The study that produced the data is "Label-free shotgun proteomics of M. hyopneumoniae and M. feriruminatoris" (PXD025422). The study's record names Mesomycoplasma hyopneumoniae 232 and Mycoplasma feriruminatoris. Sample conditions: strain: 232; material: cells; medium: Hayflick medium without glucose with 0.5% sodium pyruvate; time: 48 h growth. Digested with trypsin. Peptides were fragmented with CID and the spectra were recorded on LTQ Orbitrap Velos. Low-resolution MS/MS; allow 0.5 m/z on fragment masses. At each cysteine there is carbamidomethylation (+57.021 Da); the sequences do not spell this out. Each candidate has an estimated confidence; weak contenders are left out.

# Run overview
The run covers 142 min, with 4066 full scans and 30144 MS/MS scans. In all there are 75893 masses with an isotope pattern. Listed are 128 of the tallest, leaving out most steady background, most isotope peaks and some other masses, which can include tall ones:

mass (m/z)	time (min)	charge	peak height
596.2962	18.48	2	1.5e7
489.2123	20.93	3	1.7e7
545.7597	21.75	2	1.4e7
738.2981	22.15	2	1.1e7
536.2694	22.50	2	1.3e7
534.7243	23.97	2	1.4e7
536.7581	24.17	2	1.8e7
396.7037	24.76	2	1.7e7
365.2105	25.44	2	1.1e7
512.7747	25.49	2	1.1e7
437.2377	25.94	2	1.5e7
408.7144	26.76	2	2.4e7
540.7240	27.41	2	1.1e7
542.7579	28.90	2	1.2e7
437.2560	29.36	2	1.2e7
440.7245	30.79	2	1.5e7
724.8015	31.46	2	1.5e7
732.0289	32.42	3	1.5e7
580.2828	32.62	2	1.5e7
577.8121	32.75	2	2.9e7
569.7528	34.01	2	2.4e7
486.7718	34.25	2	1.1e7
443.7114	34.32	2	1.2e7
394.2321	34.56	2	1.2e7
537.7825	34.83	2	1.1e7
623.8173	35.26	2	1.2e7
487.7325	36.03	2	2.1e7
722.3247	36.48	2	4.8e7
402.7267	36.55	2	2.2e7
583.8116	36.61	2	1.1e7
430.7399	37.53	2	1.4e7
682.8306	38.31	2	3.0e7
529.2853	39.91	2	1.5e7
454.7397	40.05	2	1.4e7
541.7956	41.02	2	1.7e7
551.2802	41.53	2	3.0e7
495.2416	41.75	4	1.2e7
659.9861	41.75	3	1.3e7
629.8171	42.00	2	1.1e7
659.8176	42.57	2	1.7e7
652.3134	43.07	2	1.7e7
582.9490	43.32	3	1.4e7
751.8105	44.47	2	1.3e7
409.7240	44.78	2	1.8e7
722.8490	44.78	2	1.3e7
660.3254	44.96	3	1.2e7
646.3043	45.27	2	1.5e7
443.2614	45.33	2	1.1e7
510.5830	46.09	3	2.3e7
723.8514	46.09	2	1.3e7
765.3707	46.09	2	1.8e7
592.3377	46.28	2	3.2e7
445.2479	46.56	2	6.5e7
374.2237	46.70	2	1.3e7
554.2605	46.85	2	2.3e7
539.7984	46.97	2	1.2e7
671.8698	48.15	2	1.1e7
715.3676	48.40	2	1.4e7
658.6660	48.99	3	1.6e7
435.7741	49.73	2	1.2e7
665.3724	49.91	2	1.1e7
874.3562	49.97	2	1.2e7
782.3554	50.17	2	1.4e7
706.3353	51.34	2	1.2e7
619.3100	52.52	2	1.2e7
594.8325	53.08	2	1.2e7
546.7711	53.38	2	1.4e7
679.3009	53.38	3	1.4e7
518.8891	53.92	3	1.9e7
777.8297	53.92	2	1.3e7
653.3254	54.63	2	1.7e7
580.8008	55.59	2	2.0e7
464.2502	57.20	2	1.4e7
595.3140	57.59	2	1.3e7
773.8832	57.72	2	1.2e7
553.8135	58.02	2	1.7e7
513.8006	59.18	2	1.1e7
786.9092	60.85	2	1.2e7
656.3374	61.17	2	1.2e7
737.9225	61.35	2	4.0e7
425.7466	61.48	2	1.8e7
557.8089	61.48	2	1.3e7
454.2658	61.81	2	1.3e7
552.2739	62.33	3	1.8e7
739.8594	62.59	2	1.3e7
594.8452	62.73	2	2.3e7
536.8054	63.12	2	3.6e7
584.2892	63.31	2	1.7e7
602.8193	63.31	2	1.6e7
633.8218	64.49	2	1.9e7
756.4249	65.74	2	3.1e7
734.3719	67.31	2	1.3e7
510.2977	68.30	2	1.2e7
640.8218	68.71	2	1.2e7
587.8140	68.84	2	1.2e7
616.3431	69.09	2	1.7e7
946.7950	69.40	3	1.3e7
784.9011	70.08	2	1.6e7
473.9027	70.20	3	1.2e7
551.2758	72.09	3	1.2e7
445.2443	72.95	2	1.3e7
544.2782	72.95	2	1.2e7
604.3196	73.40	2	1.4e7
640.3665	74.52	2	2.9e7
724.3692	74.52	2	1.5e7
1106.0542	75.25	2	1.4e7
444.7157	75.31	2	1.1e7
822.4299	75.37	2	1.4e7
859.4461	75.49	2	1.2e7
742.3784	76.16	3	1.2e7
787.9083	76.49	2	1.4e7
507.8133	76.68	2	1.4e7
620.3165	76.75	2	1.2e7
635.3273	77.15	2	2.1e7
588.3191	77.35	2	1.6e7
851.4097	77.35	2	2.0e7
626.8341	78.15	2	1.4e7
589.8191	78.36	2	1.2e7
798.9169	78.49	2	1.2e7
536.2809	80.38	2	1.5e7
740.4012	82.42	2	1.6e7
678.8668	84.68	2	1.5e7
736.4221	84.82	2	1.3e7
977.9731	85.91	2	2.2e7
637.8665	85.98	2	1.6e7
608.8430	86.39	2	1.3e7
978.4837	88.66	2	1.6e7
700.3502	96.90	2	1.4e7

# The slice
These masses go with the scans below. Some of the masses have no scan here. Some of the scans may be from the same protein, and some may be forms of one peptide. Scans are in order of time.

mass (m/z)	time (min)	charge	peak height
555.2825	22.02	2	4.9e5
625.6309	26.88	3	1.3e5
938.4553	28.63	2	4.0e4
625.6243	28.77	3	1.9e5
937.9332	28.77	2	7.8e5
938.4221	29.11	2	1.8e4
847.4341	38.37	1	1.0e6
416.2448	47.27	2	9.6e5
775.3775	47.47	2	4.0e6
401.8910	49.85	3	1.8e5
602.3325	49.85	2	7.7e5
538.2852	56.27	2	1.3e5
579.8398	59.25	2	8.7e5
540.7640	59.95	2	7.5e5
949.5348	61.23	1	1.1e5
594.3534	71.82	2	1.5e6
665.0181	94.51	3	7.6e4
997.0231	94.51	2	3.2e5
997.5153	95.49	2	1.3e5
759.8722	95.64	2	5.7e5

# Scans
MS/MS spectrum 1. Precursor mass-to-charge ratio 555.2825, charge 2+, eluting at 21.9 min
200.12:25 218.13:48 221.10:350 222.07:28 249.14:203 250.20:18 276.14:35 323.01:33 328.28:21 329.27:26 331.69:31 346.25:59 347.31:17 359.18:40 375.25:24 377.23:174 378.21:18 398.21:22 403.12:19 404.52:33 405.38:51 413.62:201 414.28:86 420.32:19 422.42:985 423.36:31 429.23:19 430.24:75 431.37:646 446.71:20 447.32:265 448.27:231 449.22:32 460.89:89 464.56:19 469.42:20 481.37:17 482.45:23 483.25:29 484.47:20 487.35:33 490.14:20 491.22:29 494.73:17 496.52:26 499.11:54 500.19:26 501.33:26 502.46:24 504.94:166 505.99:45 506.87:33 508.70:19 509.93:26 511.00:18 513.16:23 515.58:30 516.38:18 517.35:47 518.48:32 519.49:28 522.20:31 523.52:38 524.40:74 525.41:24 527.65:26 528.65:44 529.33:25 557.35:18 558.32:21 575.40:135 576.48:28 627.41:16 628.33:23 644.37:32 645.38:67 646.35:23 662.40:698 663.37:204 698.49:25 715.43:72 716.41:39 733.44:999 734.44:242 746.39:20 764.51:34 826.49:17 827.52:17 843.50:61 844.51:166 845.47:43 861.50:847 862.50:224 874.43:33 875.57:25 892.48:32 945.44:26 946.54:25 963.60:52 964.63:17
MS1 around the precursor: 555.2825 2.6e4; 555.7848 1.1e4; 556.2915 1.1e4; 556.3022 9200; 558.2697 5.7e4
Annotation: 218.13 [y_2]; 221.10 [a_2]; 249.14 [b_2]; 328.28 [y_3-H2O]; 329.27 [y_3-NH3]; 346.25 [y_3]; 359.18 [b_3-H2O]; 377.23 [b_3]; 378.21 [b_3+i]; 422.42 [y_8-H2O²⁺]; 431.37 [y_8²⁺]; 447.32 [y_4]; 448.27 [b_4]; 449.22 [b_4+i]; 504.94 [y_9²⁺]; 517.35 [b_5-H2O]; 558.32 [y_5-NH3]; 575.40 [y_5]; 576.48 [y_5+i]; 644.37 [y_6-H2O]; 662.40 [y_6]; 663.37 [b_6]; 715.43 [y_7-H2O]; 733.44 [y_7]; 734.44 [y_7+i]; 746.39 [b_7-H2O]; 764.51 [b_7]; 843.50 [y_8-H2O]; 844.51 [y_8-NH3]; 845.47 [y_8-NH3+i]; 861.50 [y_8]; 862.50 [y_8+i]; 874.43 [b_8-H2O]; 892.48 [b_8]; 945.44 [b_9-H2O]; 963.60 [b_9]; 964.63 [b_9+i]
Candidate peptides:
#1 TFQASQTQAK - very strong
From: DUF1410 domain-containing protein (mhp446, Q600K9, Mesomycoplasma hyopneumoniae)

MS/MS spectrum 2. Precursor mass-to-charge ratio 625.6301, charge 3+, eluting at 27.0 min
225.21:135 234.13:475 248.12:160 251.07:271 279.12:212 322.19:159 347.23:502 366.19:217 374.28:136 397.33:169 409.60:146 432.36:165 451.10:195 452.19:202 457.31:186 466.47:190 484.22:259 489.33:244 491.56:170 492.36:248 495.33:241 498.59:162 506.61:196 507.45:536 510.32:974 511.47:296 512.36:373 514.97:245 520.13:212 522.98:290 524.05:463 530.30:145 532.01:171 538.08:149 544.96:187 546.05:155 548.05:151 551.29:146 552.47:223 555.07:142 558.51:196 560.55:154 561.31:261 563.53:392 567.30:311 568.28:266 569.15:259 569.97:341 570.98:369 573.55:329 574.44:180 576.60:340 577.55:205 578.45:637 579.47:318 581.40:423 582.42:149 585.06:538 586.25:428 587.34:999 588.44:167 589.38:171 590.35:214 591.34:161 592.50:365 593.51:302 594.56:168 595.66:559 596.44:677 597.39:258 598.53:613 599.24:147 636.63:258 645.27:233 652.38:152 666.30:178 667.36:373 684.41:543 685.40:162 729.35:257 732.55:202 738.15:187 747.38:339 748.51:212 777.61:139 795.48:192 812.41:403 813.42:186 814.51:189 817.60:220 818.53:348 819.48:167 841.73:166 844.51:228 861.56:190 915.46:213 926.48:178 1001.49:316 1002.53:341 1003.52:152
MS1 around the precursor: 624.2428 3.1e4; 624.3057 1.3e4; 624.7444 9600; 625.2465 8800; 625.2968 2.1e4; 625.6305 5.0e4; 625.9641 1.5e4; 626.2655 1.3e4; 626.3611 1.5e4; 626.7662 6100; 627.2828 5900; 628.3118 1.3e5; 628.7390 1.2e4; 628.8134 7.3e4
Annotation: 457.31 [b_5]; 489.33 [y_4]; 507.45 [b_10²⁺]; 532.01 [y_10²⁺]; 595.66 [y_11²⁺]; 645.27 [y_12²⁺]; 666.30 [b_7-H2O]; 684.41 [b_7]; 685.40 [b_7+i]; 738.15 [y_14²⁺]; 747.38 [y_7]; 748.51 [y_7+i]; 812.41 [b_8]; 813.42 [b_8+i]; 861.56 [y_8]; 926.48 [b_9]
Candidate peptides:
#1 VGENGQVQNSNGSNSNLR as its M+1 isotope - very strong
From: DUF1410 domain-containing protein (mhp446, Q600K9, Mesomycoplasma hyopneumoniae)

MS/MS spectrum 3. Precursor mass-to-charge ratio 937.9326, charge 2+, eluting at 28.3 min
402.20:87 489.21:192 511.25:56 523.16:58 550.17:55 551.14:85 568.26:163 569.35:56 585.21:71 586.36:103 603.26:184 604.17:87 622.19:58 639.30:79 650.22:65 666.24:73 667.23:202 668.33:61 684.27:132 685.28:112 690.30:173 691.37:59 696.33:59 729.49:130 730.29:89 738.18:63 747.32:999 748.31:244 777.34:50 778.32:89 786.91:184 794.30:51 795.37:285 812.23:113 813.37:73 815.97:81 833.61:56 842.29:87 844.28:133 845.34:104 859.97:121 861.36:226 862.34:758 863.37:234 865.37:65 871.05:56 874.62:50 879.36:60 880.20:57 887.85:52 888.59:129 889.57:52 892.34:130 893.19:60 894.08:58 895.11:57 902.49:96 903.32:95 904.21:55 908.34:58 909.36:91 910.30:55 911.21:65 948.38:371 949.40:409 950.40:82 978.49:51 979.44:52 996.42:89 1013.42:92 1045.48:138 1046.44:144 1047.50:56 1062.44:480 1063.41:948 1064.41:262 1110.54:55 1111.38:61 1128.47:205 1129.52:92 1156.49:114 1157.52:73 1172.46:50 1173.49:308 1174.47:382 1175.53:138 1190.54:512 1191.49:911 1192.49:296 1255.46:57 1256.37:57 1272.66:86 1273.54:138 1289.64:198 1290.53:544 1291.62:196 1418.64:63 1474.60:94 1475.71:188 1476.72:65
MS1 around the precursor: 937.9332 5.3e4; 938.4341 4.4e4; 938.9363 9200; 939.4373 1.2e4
Annotation: 402.20 [y_3]; 489.21 [y_4]; 568.26 [b_6-NH3]; 569.35 [b_6-NH3+i]; 585.21 [b_6]; 603.26 [y_5]; 604.17 [y_5+i]; 666.24 [b_7-H2O]; 667.23 [b_7-NH3]; 668.33 [b_7-NH3+i]; 684.27 [b_7]; 690.30 [y_6]; 691.37 [y_6+i]; 747.32 [y_7]; 748.31 [y_7+i]; 794.30 [b_8-H2O]; 795.37 [b_8-NH3 or y_15²⁺]; 812.23 [b_8]; 813.37 [b_8+i]; 859.97 [y_16²⁺]; 862.34 [y_8]; 863.37 [y_8+i]; 888.59 [y_17²⁺]; 908.34 [b_9-H2O]; 909.36 [b_9-NH3]; 910.30 [b_9-NH3+i]; 949.40 [y_9]; 950.40 [y_9+i]; 996.42 [b_10-NH3]; 1013.42 [b_10]; 1046.44 [y_10-NH3]; 1047.50 [y_10-NH3+i]; 1063.41 [y_10]; 1064.41 [y_10+i]; 1110.54 [b_11-H2O]; 1111.38 [b_11-NH3]; 1128.47 [b_11]; 1129.52 [b_11+i]; 1174.47 [y_11-NH3]; 1175.53 [y_11-NH3+i]; 1191.49 [y_11]; 1192.49 [y_11+i]; 1255.46 [b_13-NH3]; 1256.37 [b_13-NH3+i]; 1273.54 [y_12-NH3]; 1290.53 [y_12]; 1291.62 [y_12+i]; 1418.64 [y_13]; 1475.71 [y_14]; 1476.72 [y_14+i]
Candidate peptides:
#1 VGENGQVQNSN(+0.98)GSNSNLR - strong
From: DUF1410 domain-containing protein (mhp446, Q600K9, Mesomycoplasma hyopneumoniae)

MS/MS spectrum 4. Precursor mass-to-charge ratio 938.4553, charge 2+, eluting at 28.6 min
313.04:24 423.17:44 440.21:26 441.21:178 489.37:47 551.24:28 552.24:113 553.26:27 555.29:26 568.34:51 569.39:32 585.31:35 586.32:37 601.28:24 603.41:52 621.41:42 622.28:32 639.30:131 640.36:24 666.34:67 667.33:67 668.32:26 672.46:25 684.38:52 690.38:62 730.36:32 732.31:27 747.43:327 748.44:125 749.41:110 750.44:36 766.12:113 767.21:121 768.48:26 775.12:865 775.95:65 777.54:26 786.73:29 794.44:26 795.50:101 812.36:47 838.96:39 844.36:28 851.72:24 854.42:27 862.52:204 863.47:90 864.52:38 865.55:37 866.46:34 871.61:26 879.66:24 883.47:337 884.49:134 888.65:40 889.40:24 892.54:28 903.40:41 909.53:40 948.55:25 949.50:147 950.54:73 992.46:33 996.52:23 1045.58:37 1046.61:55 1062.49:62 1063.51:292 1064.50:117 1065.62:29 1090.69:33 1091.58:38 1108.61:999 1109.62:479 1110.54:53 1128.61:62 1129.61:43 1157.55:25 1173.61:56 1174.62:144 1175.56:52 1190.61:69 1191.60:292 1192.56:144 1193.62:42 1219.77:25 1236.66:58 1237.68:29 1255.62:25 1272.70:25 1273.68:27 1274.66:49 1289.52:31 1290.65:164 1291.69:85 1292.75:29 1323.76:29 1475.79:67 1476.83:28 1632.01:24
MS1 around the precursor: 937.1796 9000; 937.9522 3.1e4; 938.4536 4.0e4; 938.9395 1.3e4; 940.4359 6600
Annotation: 440.21 [b_5-NH3]; 489.37 [y_4]; 568.34 [b_6-NH3]; 585.31 [b_6]; 586.32 [y_5-NH3]; 603.41 [y_5]; 666.34 [b_7-H2O]; 667.33 [b_7-NH3]; 668.32 [b_7-NH3+i]; 672.46 [y_6-H2O]; 684.38 [b_7]; 690.38 [y_6]; 730.36 [y_7-NH3]; 747.43 [y_7]; 748.44 [y_7+i]; 794.44 [b_8-H2O]; 795.50 [b_8-NH3 or y_15²⁺]; 812.36 [b_8]; 862.52 [y_8]; 863.47 [y_8+i]; 909.53 [b_9-NH3]; 949.50 [y_9]; 950.54 [y_9+i]; 996.52 [b_10-NH3]; 1045.58 [y_10-H2O]; 1063.51 [y_10]; 1064.50 [y_10+i]; 1128.61 [b_11]; 1129.61 [b_11+i]; 1157.55 [a_12]; 1173.61 [y_11-H2O]; 1174.62 [y_11-NH3]; 1175.56 [y_11-NH3+i]; 1191.60 [y_11]; 1192.56 [y_11+i]; 1255.62 [b_13-NH3]; 1273.68 [y_12-NH3]; 1290.65 [y_12]; 1291.69 [y_12+i]; 1475.79 [y_14]; 1476.83 [y_14+i]
Candidate peptides:
#1 VGENGQVQNSN(+0.98)GSNSNLR as its M+1 isotope - strong
From: DUF1410 domain-containing protein (mhp446, Q600K9, Mesomycoplasma hyopneumoniae)

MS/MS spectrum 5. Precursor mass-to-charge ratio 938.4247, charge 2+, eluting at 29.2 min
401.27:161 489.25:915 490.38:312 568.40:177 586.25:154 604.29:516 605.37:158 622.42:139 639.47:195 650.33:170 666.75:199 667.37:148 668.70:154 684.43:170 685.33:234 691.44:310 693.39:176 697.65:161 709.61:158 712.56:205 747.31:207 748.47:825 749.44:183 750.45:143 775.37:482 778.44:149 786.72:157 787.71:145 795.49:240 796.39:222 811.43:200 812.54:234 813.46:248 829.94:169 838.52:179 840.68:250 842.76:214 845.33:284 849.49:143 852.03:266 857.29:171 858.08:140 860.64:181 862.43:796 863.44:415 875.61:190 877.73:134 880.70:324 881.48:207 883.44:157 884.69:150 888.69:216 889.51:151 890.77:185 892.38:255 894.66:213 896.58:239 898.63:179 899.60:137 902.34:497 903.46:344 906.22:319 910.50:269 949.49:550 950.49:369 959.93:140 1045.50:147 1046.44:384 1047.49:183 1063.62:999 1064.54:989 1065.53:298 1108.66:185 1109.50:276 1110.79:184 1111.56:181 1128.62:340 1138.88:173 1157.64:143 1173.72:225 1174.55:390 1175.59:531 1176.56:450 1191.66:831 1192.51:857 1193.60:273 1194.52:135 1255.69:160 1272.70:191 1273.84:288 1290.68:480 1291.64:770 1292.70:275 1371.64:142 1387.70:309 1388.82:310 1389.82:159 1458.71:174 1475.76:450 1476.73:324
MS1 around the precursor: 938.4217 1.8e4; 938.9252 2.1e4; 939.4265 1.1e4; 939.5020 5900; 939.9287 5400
Relative to scan 3, this peptide measures about 0.98 Da heavier. The peaks in common include that scan's b_11, y_4, y_8, y_9, y_10, y_11, y_12 and y_14.
Annotation: 401.27 [b_4]; 489.25 [y_4]; 490.38 [y_4+i]; 568.40 [b_6-H2O]; 586.25 [b_6]; 604.29 [y_5]; 605.37 [y_5+i]; 667.37 [b_7-H2O]; 685.33 [b_7]; 691.44 [y_6]; 748.47 [y_7]; 749.44 [y_7+i]; 795.49 [b_8-H2O]; 813.46 [b_8]; 860.64 [y_16²⁺]; 862.43 [y_8]; 863.44 [y_8+i]; 910.50 [b_9-NH3]; 949.49 [y_9]; 950.49 [y_9+i]; 1045.50 [y_10-H2O]; 1063.62 [y_10]; 1128.62 [b_11]; 1191.66 [y_11]; 1272.70 [b_13 or y_12-H2O]; 1290.68 [y_12]; 1387.70 [b_14]; 1388.82 [b_14+i]; 1458.71 [y_14-NH3]; 1475.76 [y_14]; 1476.73 [y_14+i]
Candidate peptides:
#1 VGEN(+0.98)GQVQNSNGSN(+0.98)SNLR - strong
#2 VGEN(+0.98)GQVQNSNGSNSN(+0.98)LR - very weak
Localization is not certain.
From: DUF1410 domain-containing protein (mhp446, Q600K9, Mesomycoplasma hyopneumoniae)

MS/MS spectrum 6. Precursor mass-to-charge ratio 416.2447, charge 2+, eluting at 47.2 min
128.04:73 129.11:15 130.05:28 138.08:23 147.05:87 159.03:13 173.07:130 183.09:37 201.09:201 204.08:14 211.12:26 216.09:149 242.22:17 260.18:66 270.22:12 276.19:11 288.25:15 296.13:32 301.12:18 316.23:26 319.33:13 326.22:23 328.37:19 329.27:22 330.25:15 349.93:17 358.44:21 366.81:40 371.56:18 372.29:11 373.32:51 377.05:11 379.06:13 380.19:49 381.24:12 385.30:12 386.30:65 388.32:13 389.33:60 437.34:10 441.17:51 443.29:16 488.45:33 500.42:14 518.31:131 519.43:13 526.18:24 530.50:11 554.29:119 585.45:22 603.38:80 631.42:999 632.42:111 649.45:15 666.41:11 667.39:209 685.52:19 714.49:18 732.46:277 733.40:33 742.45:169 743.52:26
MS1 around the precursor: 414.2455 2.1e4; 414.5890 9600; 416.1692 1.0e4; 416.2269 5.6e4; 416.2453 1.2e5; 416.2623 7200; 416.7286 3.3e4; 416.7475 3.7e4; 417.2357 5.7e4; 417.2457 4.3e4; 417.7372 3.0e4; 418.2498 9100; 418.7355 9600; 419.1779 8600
Annotation: 130.05 [y_1-NH3]; 147.05 [y_1]; 173.07 [a_2]; 183.09 [b_2-H2O]; 201.09 [b_2]; 316.23 [y_5²⁺]; 366.81 [y_6²⁺]; 389.33 [y_3]; 518.31 [y_4]; 519.43 [y_4+i]; 631.42 [y_5]; 632.42 [y_5+i]; 667.39 [b_6-H2O]; 732.46 [y_6]; 733.40 [y_6+i]
Candidate peptides:
#1 VTLEIEK - strong
From: DUF1410 domain-containing protein (mhp446, Q600K9, Mesomycoplasma hyopneumoniae)

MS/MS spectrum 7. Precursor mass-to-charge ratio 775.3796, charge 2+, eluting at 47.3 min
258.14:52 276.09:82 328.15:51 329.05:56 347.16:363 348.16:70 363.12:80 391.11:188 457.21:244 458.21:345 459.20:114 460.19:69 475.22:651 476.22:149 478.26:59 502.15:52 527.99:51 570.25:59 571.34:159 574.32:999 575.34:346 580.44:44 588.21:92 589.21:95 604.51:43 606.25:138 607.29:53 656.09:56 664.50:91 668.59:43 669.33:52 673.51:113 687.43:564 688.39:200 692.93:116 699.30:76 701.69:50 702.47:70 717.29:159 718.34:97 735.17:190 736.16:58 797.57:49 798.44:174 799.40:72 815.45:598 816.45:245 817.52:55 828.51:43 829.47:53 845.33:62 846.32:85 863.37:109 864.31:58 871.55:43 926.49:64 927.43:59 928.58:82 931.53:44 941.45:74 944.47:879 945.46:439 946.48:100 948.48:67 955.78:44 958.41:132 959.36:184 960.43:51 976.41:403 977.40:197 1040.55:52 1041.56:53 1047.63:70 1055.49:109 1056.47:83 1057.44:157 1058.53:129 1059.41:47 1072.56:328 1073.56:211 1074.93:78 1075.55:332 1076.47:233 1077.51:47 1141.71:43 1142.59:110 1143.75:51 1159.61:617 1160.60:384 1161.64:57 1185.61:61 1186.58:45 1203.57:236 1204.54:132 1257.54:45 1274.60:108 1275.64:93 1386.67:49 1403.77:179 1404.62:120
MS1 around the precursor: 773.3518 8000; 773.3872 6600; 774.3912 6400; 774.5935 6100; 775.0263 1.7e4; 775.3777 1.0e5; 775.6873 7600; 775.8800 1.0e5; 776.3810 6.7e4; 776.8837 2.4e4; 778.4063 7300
Annotation: 258.14 [y_2-H2O]; 276.09 [y_2]; 347.16 [y_3]; 363.12 [a_4]; 391.11 [b_4]; 457.21 [y_4-H2O]; 458.21 [y_4-NH3]; 459.20 [y_4-NH3+i]; 475.22 [y_4]; 476.22 [y_4+i]; 478.26 [b_5]; 571.34 [y_10-H2O²⁺]; 574.32 [y_5]; 575.34 [y_5+i]; 580.44 [y_10²⁺]; 588.21 [b_6-H2O]; 589.21 [b_6-NH3]; 606.25 [b_6]; 607.29 [b_6+i]; 664.50 [y_12-H2O²⁺]; 669.33 [y_6-H2O]; 673.51 [y_12²⁺]; 687.43 [y_6]; 688.39 [y_6+i]; 717.29 [b_7-H2O]; 718.34 [b_7-H2O+i]; 735.17 [b_7]; 736.16 [b_7+i]; 798.44 [y_7-NH3]; 799.40 [y_7-NH3+i]; 815.45 [y_7]; 816.45 [y_7+i]; 845.33 [b_8-H2O]; 846.32 [b_8-NH3]; 863.37 [b_8]; 864.31 [b_8+i]; 926.49 [y_8-H2O]; 944.47 [y_8]; 945.46 [y_8+i]; 948.48 [a_9]; 958.41 [b_9-H2O]; 959.36 [b_9-NH3]; 960.43 [b_9-NH3+i]; 976.41 [b_9]; 977.40 [b_9+i]; 1055.49 [y_9-NH3]; 1056.47 [y_9-NH3+i]; 1057.44 [b_10-H2O]; 1058.53 [b_10-H2O+i]; 1072.56 [y_9]; 1073.56 [y_9+i]; 1075.55 [b_10]; 1076.47 [b_10+i]; 1142.59 [y_10-NH3]; 1143.75 [y_10-NH3+i]; 1159.61 [y_10]; 1160.60 [y_10+i]; 1185.61 [b_11-H2O]; 1203.57 [b_11]; 1204.54 [b_11+i]; 1257.54 [b_12-NH3]; 1274.60 [b_12]; 1275.64 [b_12+i]; 1386.67 [b_13-NH3]; 1403.77 [b_13]; 1404.62 [b_13+i]
Candidate peptides:
#1 FGGESQEQIVQAEK - very strong
From: DUF1410 domain-containing protein (mhp446, Q600K9, Mesomycoplasma hyopneumoniae)

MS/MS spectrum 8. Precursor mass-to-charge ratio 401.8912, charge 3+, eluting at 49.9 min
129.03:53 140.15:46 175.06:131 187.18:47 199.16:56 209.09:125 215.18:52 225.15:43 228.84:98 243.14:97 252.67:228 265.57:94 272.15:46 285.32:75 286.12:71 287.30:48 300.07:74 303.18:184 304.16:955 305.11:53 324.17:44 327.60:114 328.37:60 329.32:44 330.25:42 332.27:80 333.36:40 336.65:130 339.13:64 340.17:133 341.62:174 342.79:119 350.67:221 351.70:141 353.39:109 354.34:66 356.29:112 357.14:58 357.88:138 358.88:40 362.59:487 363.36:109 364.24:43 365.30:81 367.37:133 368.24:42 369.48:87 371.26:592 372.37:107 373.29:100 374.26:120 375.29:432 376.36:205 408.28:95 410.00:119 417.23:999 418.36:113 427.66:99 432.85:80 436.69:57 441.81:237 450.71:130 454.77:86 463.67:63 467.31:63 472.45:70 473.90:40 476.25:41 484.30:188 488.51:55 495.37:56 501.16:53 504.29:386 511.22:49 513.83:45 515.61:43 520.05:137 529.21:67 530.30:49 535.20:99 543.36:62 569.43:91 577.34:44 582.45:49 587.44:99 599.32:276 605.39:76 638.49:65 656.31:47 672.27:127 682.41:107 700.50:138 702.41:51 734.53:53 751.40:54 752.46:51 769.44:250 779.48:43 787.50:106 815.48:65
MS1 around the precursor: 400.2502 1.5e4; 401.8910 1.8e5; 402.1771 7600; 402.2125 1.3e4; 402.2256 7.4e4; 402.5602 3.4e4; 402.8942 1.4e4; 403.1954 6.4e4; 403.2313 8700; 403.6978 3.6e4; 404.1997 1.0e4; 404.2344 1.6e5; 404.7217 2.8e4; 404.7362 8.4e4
Annotation: 175.06 [y_1]; 209.09 [y_3²⁺]; 225.15 [b_2-NH3]; 252.67 [y_4²⁺]; 303.18 [y_5²⁺]; 304.16 [y_2]; 350.67 [b_6²⁺]; 371.26 [b_3]; 372.37 [b_3+i]; 417.23 [y_3]; 418.36 [y_3+i]; 450.71 [b_8²⁺]; 467.31 [b_4-NH3]; 484.30 [b_4]; 504.29 [y_4]; 599.32 [b_5]; 605.39 [y_5]; 682.41 [b_6-H2O]; 769.44 [b_7-H2O]; 787.50 [b_7]
Candidate peptides:
#1 KLEIDTSIER - very strong
From: DUF1410 domain-containing protein (mhp446, Q600K9, Mesomycoplasma hyopneumoniae)

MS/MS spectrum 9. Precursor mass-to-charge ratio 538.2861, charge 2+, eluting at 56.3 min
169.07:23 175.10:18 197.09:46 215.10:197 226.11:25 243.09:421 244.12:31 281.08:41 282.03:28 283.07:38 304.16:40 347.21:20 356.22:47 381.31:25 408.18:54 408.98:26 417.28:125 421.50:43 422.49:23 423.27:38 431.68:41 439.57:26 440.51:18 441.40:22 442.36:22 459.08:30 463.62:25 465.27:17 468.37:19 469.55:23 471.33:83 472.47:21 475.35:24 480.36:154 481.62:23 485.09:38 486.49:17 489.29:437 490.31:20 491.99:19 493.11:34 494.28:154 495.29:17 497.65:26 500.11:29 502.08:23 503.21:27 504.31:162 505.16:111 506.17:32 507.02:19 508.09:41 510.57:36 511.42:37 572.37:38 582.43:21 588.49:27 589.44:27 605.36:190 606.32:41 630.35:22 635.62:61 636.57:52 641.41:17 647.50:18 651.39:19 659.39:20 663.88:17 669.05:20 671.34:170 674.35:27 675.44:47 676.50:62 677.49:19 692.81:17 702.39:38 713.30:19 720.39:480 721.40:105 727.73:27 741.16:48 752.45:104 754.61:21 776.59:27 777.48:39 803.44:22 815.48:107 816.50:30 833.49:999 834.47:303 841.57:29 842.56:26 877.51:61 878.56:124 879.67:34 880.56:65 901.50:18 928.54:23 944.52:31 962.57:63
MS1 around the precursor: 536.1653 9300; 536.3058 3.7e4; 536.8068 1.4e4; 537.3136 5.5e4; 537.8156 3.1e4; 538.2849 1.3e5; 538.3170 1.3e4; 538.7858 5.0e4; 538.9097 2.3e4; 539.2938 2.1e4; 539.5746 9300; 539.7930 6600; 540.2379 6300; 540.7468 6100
Relative to scan 8, this peptide measures about 128.09 Da lighter. The peaks in common include that scan's y_2, y_3, y_4 and y_5. Shifted by that mass: scan 8's b_3 to 243.09 (b_2 here), b_4 to 356.22 (b_3 here), b_5 to 471.33 (b_4 here), b_7 to 659.39 (b_6 here).
Annotation: 215.10 [a_2]; 243.09 [b_2]; 304.16 [y_2]; 356.22 [b_3]; 417.28 [y_3]; 471.33 [b_4]; 472.47 [b_4+i]; 504.31 [y_4]; 572.37 [b_5]; 605.36 [y_5]; 606.32 [y_5+i]; 659.39 [b_6]; 702.39 [y_6-H2O]; 720.39 [y_6]; 721.40 [y_6+i]; 815.48 [y_7-H2O]; 833.49 [y_7]; 834.47 [y_7+i]; 901.50 [b_8]; 944.52 [y_8-H2O]; 962.57 [y_8]
Candidate peptides:
#1 LEIDTSIER - very strong
From: DUF1410 domain-containing protein (mhp446, Q600K9, Mesomycoplasma hyopneumoniae)

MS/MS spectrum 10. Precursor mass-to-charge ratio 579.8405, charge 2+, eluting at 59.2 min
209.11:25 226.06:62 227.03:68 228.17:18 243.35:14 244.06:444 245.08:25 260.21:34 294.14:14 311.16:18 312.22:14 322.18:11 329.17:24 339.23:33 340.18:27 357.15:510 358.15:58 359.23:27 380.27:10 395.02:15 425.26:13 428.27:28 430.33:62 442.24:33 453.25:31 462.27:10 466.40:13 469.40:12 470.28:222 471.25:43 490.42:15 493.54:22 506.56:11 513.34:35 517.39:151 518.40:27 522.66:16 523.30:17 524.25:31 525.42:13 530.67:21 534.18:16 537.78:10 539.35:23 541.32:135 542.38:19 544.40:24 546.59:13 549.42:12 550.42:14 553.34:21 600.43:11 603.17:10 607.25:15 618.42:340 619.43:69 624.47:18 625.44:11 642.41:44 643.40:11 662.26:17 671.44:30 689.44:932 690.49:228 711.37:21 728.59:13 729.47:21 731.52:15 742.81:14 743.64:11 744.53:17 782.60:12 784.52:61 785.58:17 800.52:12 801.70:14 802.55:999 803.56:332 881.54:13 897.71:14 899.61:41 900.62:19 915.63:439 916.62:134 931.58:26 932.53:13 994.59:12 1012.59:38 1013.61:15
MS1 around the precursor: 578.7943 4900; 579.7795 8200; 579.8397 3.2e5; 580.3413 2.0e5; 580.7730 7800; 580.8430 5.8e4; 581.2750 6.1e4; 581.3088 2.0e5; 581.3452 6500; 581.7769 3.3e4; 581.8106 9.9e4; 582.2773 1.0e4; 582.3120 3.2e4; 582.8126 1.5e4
Annotation: 226.06 [b_2-H2O]; 227.03 [b_2-NH3]; 244.06 [b_2]; 260.21 [y_2]; 329.17 [a_3]; 339.23 [b_3-H2O]; 357.15 [b_3]; 358.15 [b_3+i]; 430.33 [y_4]; 442.24 [a_4]; 453.25 [b_4-NH3]; 470.28 [b_4]; 471.25 [b_4+i]; 517.39 [y_5]; 518.40 [y_5+i]; 524.25 [b_5-NH3]; 525.42 [b_5-NH3+i]; 541.32 [b_5]; 542.38 [b_5+i]; 618.42 [y_6]; 619.43 [y_6+i]; 642.41 [b_6]; 643.40 [b_6+i]; 671.44 [y_7-H2O]; 689.44 [y_7]; 690.49 [y_7+i]; 711.37 [b_7-H2O]; 729.47 [b_7]; 784.52 [y_8-H2O]; 785.58 [y_8-H2O+i]; 802.55 [y_8]; 803.56 [y_8+i]; 899.61 [b_9]; 900.62 [b_9+i]; 915.63 [y_9]; 916.62 [y_9+i]; 1012.59 [b_10]; 1013.61 [b_10+i]
Candidate peptides:
#1 DQIIATSAVIK - very strong
From: DUF1410 domain-containing protein (mhp446, Q600K9, Mesomycoplasma hyopneumoniae)

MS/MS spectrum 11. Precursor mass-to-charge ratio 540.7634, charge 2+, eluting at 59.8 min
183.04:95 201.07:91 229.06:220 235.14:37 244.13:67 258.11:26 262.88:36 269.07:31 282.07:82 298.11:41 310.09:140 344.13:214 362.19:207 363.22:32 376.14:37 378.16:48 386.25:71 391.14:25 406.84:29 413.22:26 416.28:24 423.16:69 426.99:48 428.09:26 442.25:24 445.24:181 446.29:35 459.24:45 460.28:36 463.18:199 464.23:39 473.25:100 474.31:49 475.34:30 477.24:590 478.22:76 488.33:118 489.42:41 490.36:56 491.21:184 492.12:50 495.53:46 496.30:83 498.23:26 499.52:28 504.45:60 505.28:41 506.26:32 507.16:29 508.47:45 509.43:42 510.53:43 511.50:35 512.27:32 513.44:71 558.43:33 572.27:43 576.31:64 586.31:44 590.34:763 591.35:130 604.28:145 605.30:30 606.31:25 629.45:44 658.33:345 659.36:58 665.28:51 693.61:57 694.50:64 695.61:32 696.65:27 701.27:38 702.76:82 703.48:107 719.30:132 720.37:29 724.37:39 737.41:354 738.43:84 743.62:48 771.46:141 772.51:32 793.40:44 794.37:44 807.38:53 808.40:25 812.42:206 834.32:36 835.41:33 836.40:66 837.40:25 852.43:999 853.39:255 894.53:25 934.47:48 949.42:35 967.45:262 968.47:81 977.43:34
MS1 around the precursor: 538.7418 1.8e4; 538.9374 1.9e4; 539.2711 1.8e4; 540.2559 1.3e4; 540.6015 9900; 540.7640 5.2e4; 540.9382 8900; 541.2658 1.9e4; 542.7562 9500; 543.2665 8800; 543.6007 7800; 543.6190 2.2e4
Annotation: 201.07 [a_2]; 229.06 [b_2]; 258.11 [y_2-NH3]; 344.13 [b_3]; 362.19 [y_3]; 363.22 [y_3+i]; 459.24 [y_4-H2O]; 463.18 [a_4]; 473.25 [b_4-H2O]; 477.24 [y_4]; 478.22 [y_4+i]; 491.21 [b_4]; 492.12 [b_4+i]; 572.27 [y_5-H2O]; 586.31 [b_5-H2O]; 590.34 [y_5]; 591.35 [y_5+i]; 604.28 [b_5]; 605.30 [b_5+i]; 701.27 [b_6-H2O]; 719.30 [b_6]; 737.41 [y_6]; 738.43 [y_6+i]; 852.43 [y_7]; 853.39 [y_7+i]; 934.47 [b_8]; 949.42 [y_8-H2O]; 967.45 [y_8]; 968.47 [y_8+i]
Candidate peptides:
#1 LDDFLDSQK - very strong
From: DUF1410 domain-containing protein (mhp446, Q600K9, Mesomycoplasma hyopneumoniae)

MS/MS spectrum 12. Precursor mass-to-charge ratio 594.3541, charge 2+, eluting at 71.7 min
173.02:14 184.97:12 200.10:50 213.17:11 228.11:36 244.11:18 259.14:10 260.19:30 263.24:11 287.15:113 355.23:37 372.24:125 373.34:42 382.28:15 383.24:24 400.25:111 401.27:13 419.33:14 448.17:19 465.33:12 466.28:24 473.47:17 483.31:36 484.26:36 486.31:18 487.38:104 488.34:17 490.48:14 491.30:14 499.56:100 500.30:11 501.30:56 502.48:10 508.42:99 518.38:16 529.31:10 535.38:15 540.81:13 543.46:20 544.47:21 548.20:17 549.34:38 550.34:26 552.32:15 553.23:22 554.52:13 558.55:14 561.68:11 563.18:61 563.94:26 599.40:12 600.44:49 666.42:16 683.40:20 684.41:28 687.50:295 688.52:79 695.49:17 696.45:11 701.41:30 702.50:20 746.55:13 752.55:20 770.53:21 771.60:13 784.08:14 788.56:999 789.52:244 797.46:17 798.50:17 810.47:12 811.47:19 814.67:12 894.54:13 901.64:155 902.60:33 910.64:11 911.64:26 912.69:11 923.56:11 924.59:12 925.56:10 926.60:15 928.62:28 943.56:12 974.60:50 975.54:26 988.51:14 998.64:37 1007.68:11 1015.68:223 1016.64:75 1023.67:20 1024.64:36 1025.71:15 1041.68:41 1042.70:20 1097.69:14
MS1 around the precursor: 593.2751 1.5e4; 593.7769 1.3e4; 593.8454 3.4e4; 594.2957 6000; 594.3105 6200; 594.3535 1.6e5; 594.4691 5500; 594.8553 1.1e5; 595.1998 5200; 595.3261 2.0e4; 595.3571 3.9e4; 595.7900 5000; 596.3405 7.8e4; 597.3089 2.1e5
Annotation: 260.19 [y_2]; 287.15 [b_3]; 355.23 [y_3-H2O]; 372.24 [a_4]; 373.34 [y_3]; 383.24 [b_4-NH3]; 400.25 [b_4]; 401.27 [b_4+i]; 483.31 [b_5-H2O]; 484.26 [b_5-NH3]; 487.38 [y_4]; 488.34 [y_4+i]; 499.56 [y_9-H2O²⁺]; 501.30 [b_5]; 502.48 [b_5+i]; 508.42 [y_9²⁺]; 600.44 [y_5]; 684.41 [b_7-NH3]; 687.50 [y_6]; 688.52 [y_6+i]; 701.41 [b_7]; 770.53 [y_7-H2O]; 771.60 [y_7-H2O+i]; 788.56 [y_7]; 789.52 [y_7+i]; 901.64 [y_8]; 902.60 [y_8+i]; 911.64 [b_9-NH3]; 912.69 [b_9-NH3+i]; 928.62 [b_9]; 998.64 [y_9-NH3]; 1015.68 [y_9]; 1016.64 [y_9+i]; 1024.64 [b_10-NH3]; 1025.71 [b_10-NH3+i]; 1041.68 [b_10]; 1042.70 [b_10+i]
Candidate peptides:
#1 TANITSLNLIK - very strong
From: DUF1410 domain-containing protein (mhp446, Q600K9, Mesomycoplasma hyopneumoniae)

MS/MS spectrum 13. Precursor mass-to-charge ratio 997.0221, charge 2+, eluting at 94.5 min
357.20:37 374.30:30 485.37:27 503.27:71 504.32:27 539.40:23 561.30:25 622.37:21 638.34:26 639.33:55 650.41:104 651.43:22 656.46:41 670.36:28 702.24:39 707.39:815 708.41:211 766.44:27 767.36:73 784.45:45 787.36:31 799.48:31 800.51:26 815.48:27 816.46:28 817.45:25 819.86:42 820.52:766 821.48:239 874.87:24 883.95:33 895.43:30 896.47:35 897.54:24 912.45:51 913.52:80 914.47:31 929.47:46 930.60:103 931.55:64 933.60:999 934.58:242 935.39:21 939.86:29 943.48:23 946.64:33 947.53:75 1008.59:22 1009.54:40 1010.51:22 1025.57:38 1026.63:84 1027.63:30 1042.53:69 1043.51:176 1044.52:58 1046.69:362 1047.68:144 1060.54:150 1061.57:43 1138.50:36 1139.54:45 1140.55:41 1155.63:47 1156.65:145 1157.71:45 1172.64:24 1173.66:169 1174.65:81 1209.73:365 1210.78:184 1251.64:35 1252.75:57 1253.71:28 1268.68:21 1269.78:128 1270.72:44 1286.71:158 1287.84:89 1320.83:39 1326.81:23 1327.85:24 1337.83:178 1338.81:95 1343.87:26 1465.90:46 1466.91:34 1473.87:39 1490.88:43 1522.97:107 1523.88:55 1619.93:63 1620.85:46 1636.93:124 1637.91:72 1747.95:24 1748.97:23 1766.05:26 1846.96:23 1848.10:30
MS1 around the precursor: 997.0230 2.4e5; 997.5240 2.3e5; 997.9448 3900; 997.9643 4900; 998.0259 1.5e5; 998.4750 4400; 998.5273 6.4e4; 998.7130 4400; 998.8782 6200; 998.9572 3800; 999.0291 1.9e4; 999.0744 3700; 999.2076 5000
Annotation: 357.20 [b_3]; 374.30 [y_3]; 485.37 [y_4-H2O]; 503.27 [y_4]; 504.32 [y_4+i]; 638.34 [b_6-H2O]; 639.33 [b_6-NH3]; 650.41 [y_5]; 651.43 [y_5+i]; 656.46 [b_6]; 707.39 [y_6]; 708.41 [y_6+i]; 766.44 [b_7-H2O]; 767.36 [b_7-NH3]; 784.45 [b_7]; 820.52 [y_7]; 821.48 [y_7+i]; 929.47 [b_8-H2O]; 933.60 [y_8]; 934.58 [y_8+i]; 947.53 [b_8]; 1042.53 [b_9-H2O]; 1043.51 [b_9-NH3]; 1044.52 [b_9-NH3+i]; 1046.69 [y_9]; 1047.68 [y_9+i]; 1060.54 [b_9]; 1061.57 [b_9+i]; 1155.63 [b_10-H2O]; 1156.65 [b_10-NH3]; 1157.71 [b_10-NH3+i]; 1173.66 [b_10]; 1174.65 [b_10+i]; 1209.73 [y_10]; 1210.78 [y_10+i]; 1268.68 [b_11-H2O]; 1269.78 [b_11-NH3]; 1270.72 [b_11-NH3+i]; 1286.71 [b_11]; 1287.84 [b_11+i]; 1320.83 [y_11-NH3]; 1326.81 [b_12-NH3]; 1337.83 [y_11]; 1338.81 [y_11+i]; 1343.87 [b_12]; 1465.90 [y_12]; 1466.91 [y_12+i]; 1473.87 [b_13-NH3]; 1490.88 [b_13]; 1522.97 [y_13]; 1523.88 [y_13+i]; 1636.93 [y_14]; 1637.91 [y_14+i]; 1766.05 [y_15]; 1846.96 [b_16]; 1848.10 [b_16+i]
Candidate peptides:
#1 NLENGQQYIILGFEQVK - very strong
From: DUF1410 domain-containing protein (mhp446, Q600K9, Mesomycoplasma hyopneumoniae)

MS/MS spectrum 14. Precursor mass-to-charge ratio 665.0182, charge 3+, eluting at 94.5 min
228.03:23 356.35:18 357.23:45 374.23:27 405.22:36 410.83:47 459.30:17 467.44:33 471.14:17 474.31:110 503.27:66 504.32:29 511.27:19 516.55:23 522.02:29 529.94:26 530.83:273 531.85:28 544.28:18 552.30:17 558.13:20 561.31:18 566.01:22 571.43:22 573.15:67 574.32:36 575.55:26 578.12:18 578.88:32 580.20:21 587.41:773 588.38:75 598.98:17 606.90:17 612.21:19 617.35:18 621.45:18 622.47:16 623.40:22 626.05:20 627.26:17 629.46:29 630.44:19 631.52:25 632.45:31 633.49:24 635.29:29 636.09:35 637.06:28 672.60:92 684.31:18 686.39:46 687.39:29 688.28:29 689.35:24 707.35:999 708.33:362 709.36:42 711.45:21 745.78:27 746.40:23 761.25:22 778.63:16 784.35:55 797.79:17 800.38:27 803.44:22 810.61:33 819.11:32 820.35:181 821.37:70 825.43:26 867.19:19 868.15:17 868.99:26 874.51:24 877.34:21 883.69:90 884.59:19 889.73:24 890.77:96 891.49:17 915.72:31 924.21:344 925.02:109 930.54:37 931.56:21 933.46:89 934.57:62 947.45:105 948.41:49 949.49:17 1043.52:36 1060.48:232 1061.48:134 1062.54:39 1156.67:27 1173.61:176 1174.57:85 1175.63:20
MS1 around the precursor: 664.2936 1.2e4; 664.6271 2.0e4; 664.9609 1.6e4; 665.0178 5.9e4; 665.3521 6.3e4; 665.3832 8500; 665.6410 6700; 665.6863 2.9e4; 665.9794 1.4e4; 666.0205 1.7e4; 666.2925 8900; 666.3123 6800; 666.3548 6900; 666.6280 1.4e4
Same neutral mass as scan 13, at another charge and at about the same time. The peaks in common include that scan's b_8, b_9, b_10, y_3, y_4, y_6, y_7 and y_8.
Annotation: 228.03 [b_2]; 374.23 [y_3]; 467.44 [y_8²⁺]; 474.31 [b_8²⁺]; 503.27 [y_4]; 504.32 [y_4+i]; 530.83 [b_9²⁺]; 587.41 [b_10²⁺]; 672.60 [b_12²⁺]; 707.35 [y_6]; 708.33 [y_6+i]; 784.35 [b_7]; 803.44 [y_7-NH3]; 819.11 [y_14²⁺]; 820.35 [y_7]; 821.37 [y_7+i]; 883.69 [y_15²⁺]; 924.21 [b_16²⁺]; 933.46 [y_8]; 934.57 [y_8+i]; 947.45 [b_8]; 948.41 [b_8+i]; 1060.48 [b_9]; 1061.48 [b_9+i]; 1173.61 [b_10]; 1174.57 [b_10+i]
Candidate peptides:
#1 NLENGQQYIILGFEQVK - very strong
From: DUF1410 domain-containing protein (mhp446, Q600K9, Mesomycoplasma hyopneumoniae)

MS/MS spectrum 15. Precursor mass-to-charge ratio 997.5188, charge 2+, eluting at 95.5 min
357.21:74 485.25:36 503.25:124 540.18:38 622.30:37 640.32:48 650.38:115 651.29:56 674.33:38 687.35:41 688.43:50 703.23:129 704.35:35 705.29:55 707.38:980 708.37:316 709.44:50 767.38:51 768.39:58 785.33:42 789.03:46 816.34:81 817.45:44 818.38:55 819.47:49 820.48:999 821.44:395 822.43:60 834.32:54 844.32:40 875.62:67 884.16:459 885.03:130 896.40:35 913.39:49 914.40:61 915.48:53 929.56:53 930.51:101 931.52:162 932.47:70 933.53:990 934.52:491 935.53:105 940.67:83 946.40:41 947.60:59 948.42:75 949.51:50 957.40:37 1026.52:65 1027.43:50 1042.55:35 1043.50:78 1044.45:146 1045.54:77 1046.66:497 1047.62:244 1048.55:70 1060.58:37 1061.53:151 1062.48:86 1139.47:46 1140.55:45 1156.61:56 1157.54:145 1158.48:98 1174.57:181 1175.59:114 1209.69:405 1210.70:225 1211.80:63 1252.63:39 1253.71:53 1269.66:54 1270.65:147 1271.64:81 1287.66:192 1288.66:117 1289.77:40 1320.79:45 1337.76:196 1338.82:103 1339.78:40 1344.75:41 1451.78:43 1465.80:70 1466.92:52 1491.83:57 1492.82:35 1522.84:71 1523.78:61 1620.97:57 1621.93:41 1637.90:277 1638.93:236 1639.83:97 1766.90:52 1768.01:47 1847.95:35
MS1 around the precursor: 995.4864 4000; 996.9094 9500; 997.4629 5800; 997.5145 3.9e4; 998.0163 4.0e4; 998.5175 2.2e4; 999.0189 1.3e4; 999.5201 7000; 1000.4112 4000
Relative to scan 14, the neutral mass is about 0.99 Da heavier. The peaks in common include scan 14's y_4, y_6, y_7, y_8 and y_15²⁺.
Annotation: 485.25 [y_4-H2O]; 503.25 [y_4]; 640.32 [b_6-NH3]; 650.38 [y_5]; 651.29 [y_5+i]; 707.38 [y_6]; 708.37 [y_6+i]; 767.38 [b_7-H2O]; 768.39 [b_7-NH3]; 785.33 [b_7]; 820.48 [y_7]; 821.44 [y_7+i]; 884.16 [y_15²⁺]; 930.51 [b_8-H2O]; 931.52 [y_16-H2O²⁺ or b_8-NH3]; 933.53 [y_8]; 934.52 [y_8+i]; 940.67 [y_16²⁺]; 948.42 [b_8]; 949.51 [b_8+i]; 1043.50 [b_9-H2O]; 1044.45 [b_9-NH3]; 1045.54 [b_9-NH3+i]; 1046.66 [y_9]; 1047.62 [y_9+i]; 1061.53 [b_9]; 1062.48 [b_9+i]; 1156.61 [b_10-H2O]; 1157.54 [b_10-NH3]; 1158.48 [b_10-NH3+i]; 1174.57 [b_10]; 1175.59 [b_10+i]; 1209.69 [y_10]; 1210.70 [y_10+i]; 1269.66 [b_11-H2O]; 1270.65 [b_11-NH3]; 1271.64 [b_11-NH3+i]; 1287.66 [b_11]; 1288.66 [b_11+i]; 1320.79 [y_11-NH3]; 1337.76 [y_11]; 1338.82 [y_11+i]; 1344.75 [b_12]; 1465.80 [y_12]; 1466.92 [y_12+i]; 1491.83 [b_13]; 1492.82 [b_13+i]; 1522.84 [y_13]; 1523.78 [y_13+i]; 1637.90 [y_14]; 1638.93 [y_14+i]; 1766.90 [y_15]; 1768.01 [y_15+i]; 1847.95 [b_16]
Candidate peptides:
#1 NLEN(+0.98)GQQYIILGFEQVK - strong
From: DUF1410 domain-containing protein (mhp446, Q600K9, Mesomycoplasma hyopneumoniae)

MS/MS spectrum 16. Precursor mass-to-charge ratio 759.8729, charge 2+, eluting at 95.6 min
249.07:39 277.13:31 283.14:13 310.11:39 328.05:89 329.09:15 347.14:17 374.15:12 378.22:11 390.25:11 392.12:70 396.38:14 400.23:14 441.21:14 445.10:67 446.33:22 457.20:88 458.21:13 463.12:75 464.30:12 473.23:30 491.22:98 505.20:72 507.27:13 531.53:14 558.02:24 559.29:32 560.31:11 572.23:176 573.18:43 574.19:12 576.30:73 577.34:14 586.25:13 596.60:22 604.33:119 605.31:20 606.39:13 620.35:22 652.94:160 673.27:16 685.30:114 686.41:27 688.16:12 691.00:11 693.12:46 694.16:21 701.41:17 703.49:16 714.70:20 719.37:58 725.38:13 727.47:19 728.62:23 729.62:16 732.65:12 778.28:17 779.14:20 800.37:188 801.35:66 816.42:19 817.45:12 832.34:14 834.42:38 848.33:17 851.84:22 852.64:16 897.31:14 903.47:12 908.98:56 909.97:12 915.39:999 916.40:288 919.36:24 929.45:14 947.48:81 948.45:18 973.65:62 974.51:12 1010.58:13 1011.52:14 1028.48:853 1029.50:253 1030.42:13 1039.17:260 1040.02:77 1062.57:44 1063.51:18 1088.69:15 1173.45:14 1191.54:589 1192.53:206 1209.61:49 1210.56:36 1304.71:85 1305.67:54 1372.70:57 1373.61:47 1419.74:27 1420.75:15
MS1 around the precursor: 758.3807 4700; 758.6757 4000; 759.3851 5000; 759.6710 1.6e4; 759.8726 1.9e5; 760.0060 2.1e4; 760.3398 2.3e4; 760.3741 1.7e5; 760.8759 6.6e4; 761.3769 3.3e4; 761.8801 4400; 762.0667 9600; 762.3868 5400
Annotation: 328.05 [b_3]; 457.20 [y_3]; 458.21 [y_3+i]; 473.23 [b_4-H2O]; 491.22 [b_4]; 572.23 [y_4]; 573.18 [y_4+i]; 576.30 [a_5]; 604.33 [b_5]; 605.31 [b_5+i]; 652.94 [y_10²⁺]; 685.30 [y_5]; 686.41 [y_5+i]; 719.37 [b_6]; 800.37 [y_6]; 801.35 [y_6+i]; 834.42 [b_7]; 915.39 [y_7]; 916.40 [y_7+i]; 919.36 [a_8]; 947.48 [b_8]; 948.45 [b_8+i]; 1028.48 [y_8]; 1029.50 [y_8+i]; 1062.57 [b_9]; 1063.51 [b_9+i]; 1191.54 [y_9]; 1192.53 [y_9+i]; 1209.61 [b_10]; 1210.56 [b_10+i]; 1304.71 [y_10]; 1305.67 [y_10+i]; 1372.70 [b_11]; 1373.61 [b_11+i]; 1419.74 [y_11]; 1420.75 [y_11+i]
Candidate peptides:
#1 VDIYLDDLDFYK - very strong
From: DUF1410 domain-containing protein (mhp446, Q600K9, Mesomycoplasma hyopneumoniae)

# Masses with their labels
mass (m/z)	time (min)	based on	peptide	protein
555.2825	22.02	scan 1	TFQASQTQAK	mhp446
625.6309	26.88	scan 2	VGENGQVQNSNGSNSNLR as its M+1 isotope	mhp446
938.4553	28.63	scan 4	VGENGQVQNSN(+0.98)GSNSNLR as its M+1 isotope	mhp446
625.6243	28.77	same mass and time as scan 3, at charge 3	VGENGQVQNSN(+0.98)GSNSNLR	mhp446
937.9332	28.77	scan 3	VGENGQVQNSN(+0.98)GSNSNLR	mhp446
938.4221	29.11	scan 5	VGEN(+0.98)GQVQNSNGSN(+0.98)SNLR (site uncertain)	mhp446
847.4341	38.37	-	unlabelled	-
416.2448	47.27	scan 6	VTLEIEK	mhp446
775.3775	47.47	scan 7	FGGESQEQIVQAEK	mhp446
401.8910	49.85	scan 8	KLEIDTSIER	mhp446
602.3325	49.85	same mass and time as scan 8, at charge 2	KLEIDTSIER	mhp446
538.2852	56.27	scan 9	LEIDTSIER	mhp446
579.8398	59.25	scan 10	DQIIATSAVIK	mhp446
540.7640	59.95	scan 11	LDDFLDSQK	mhp446
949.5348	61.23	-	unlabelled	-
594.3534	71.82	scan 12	TANITSLNLIK	mhp446
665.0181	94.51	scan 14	NLENGQQYIILGFEQVK	mhp446
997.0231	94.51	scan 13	NLENGQQYIILGFEQVK	mhp446
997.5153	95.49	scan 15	NLEN(+0.98)GQQYIILGFEQVK	mhp446
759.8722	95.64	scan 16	VDIYLDDLDFYK	mhp446

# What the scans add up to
- Scans 1, 2, 3, 4, 5, 6, 7, 8, 9, 10, 11, 12, 13, 14, 15 and 16: 11 peptides of DUF1410 domain-containing protein (mhp446, Q600K9, Mesomycoplasma hyopneumoniae). These scans cover residues 946-955, 978-988, 1018-1026, 1034-1047, 1060-1076, 1085-1117 and 1137-1161 of its 3834 residues.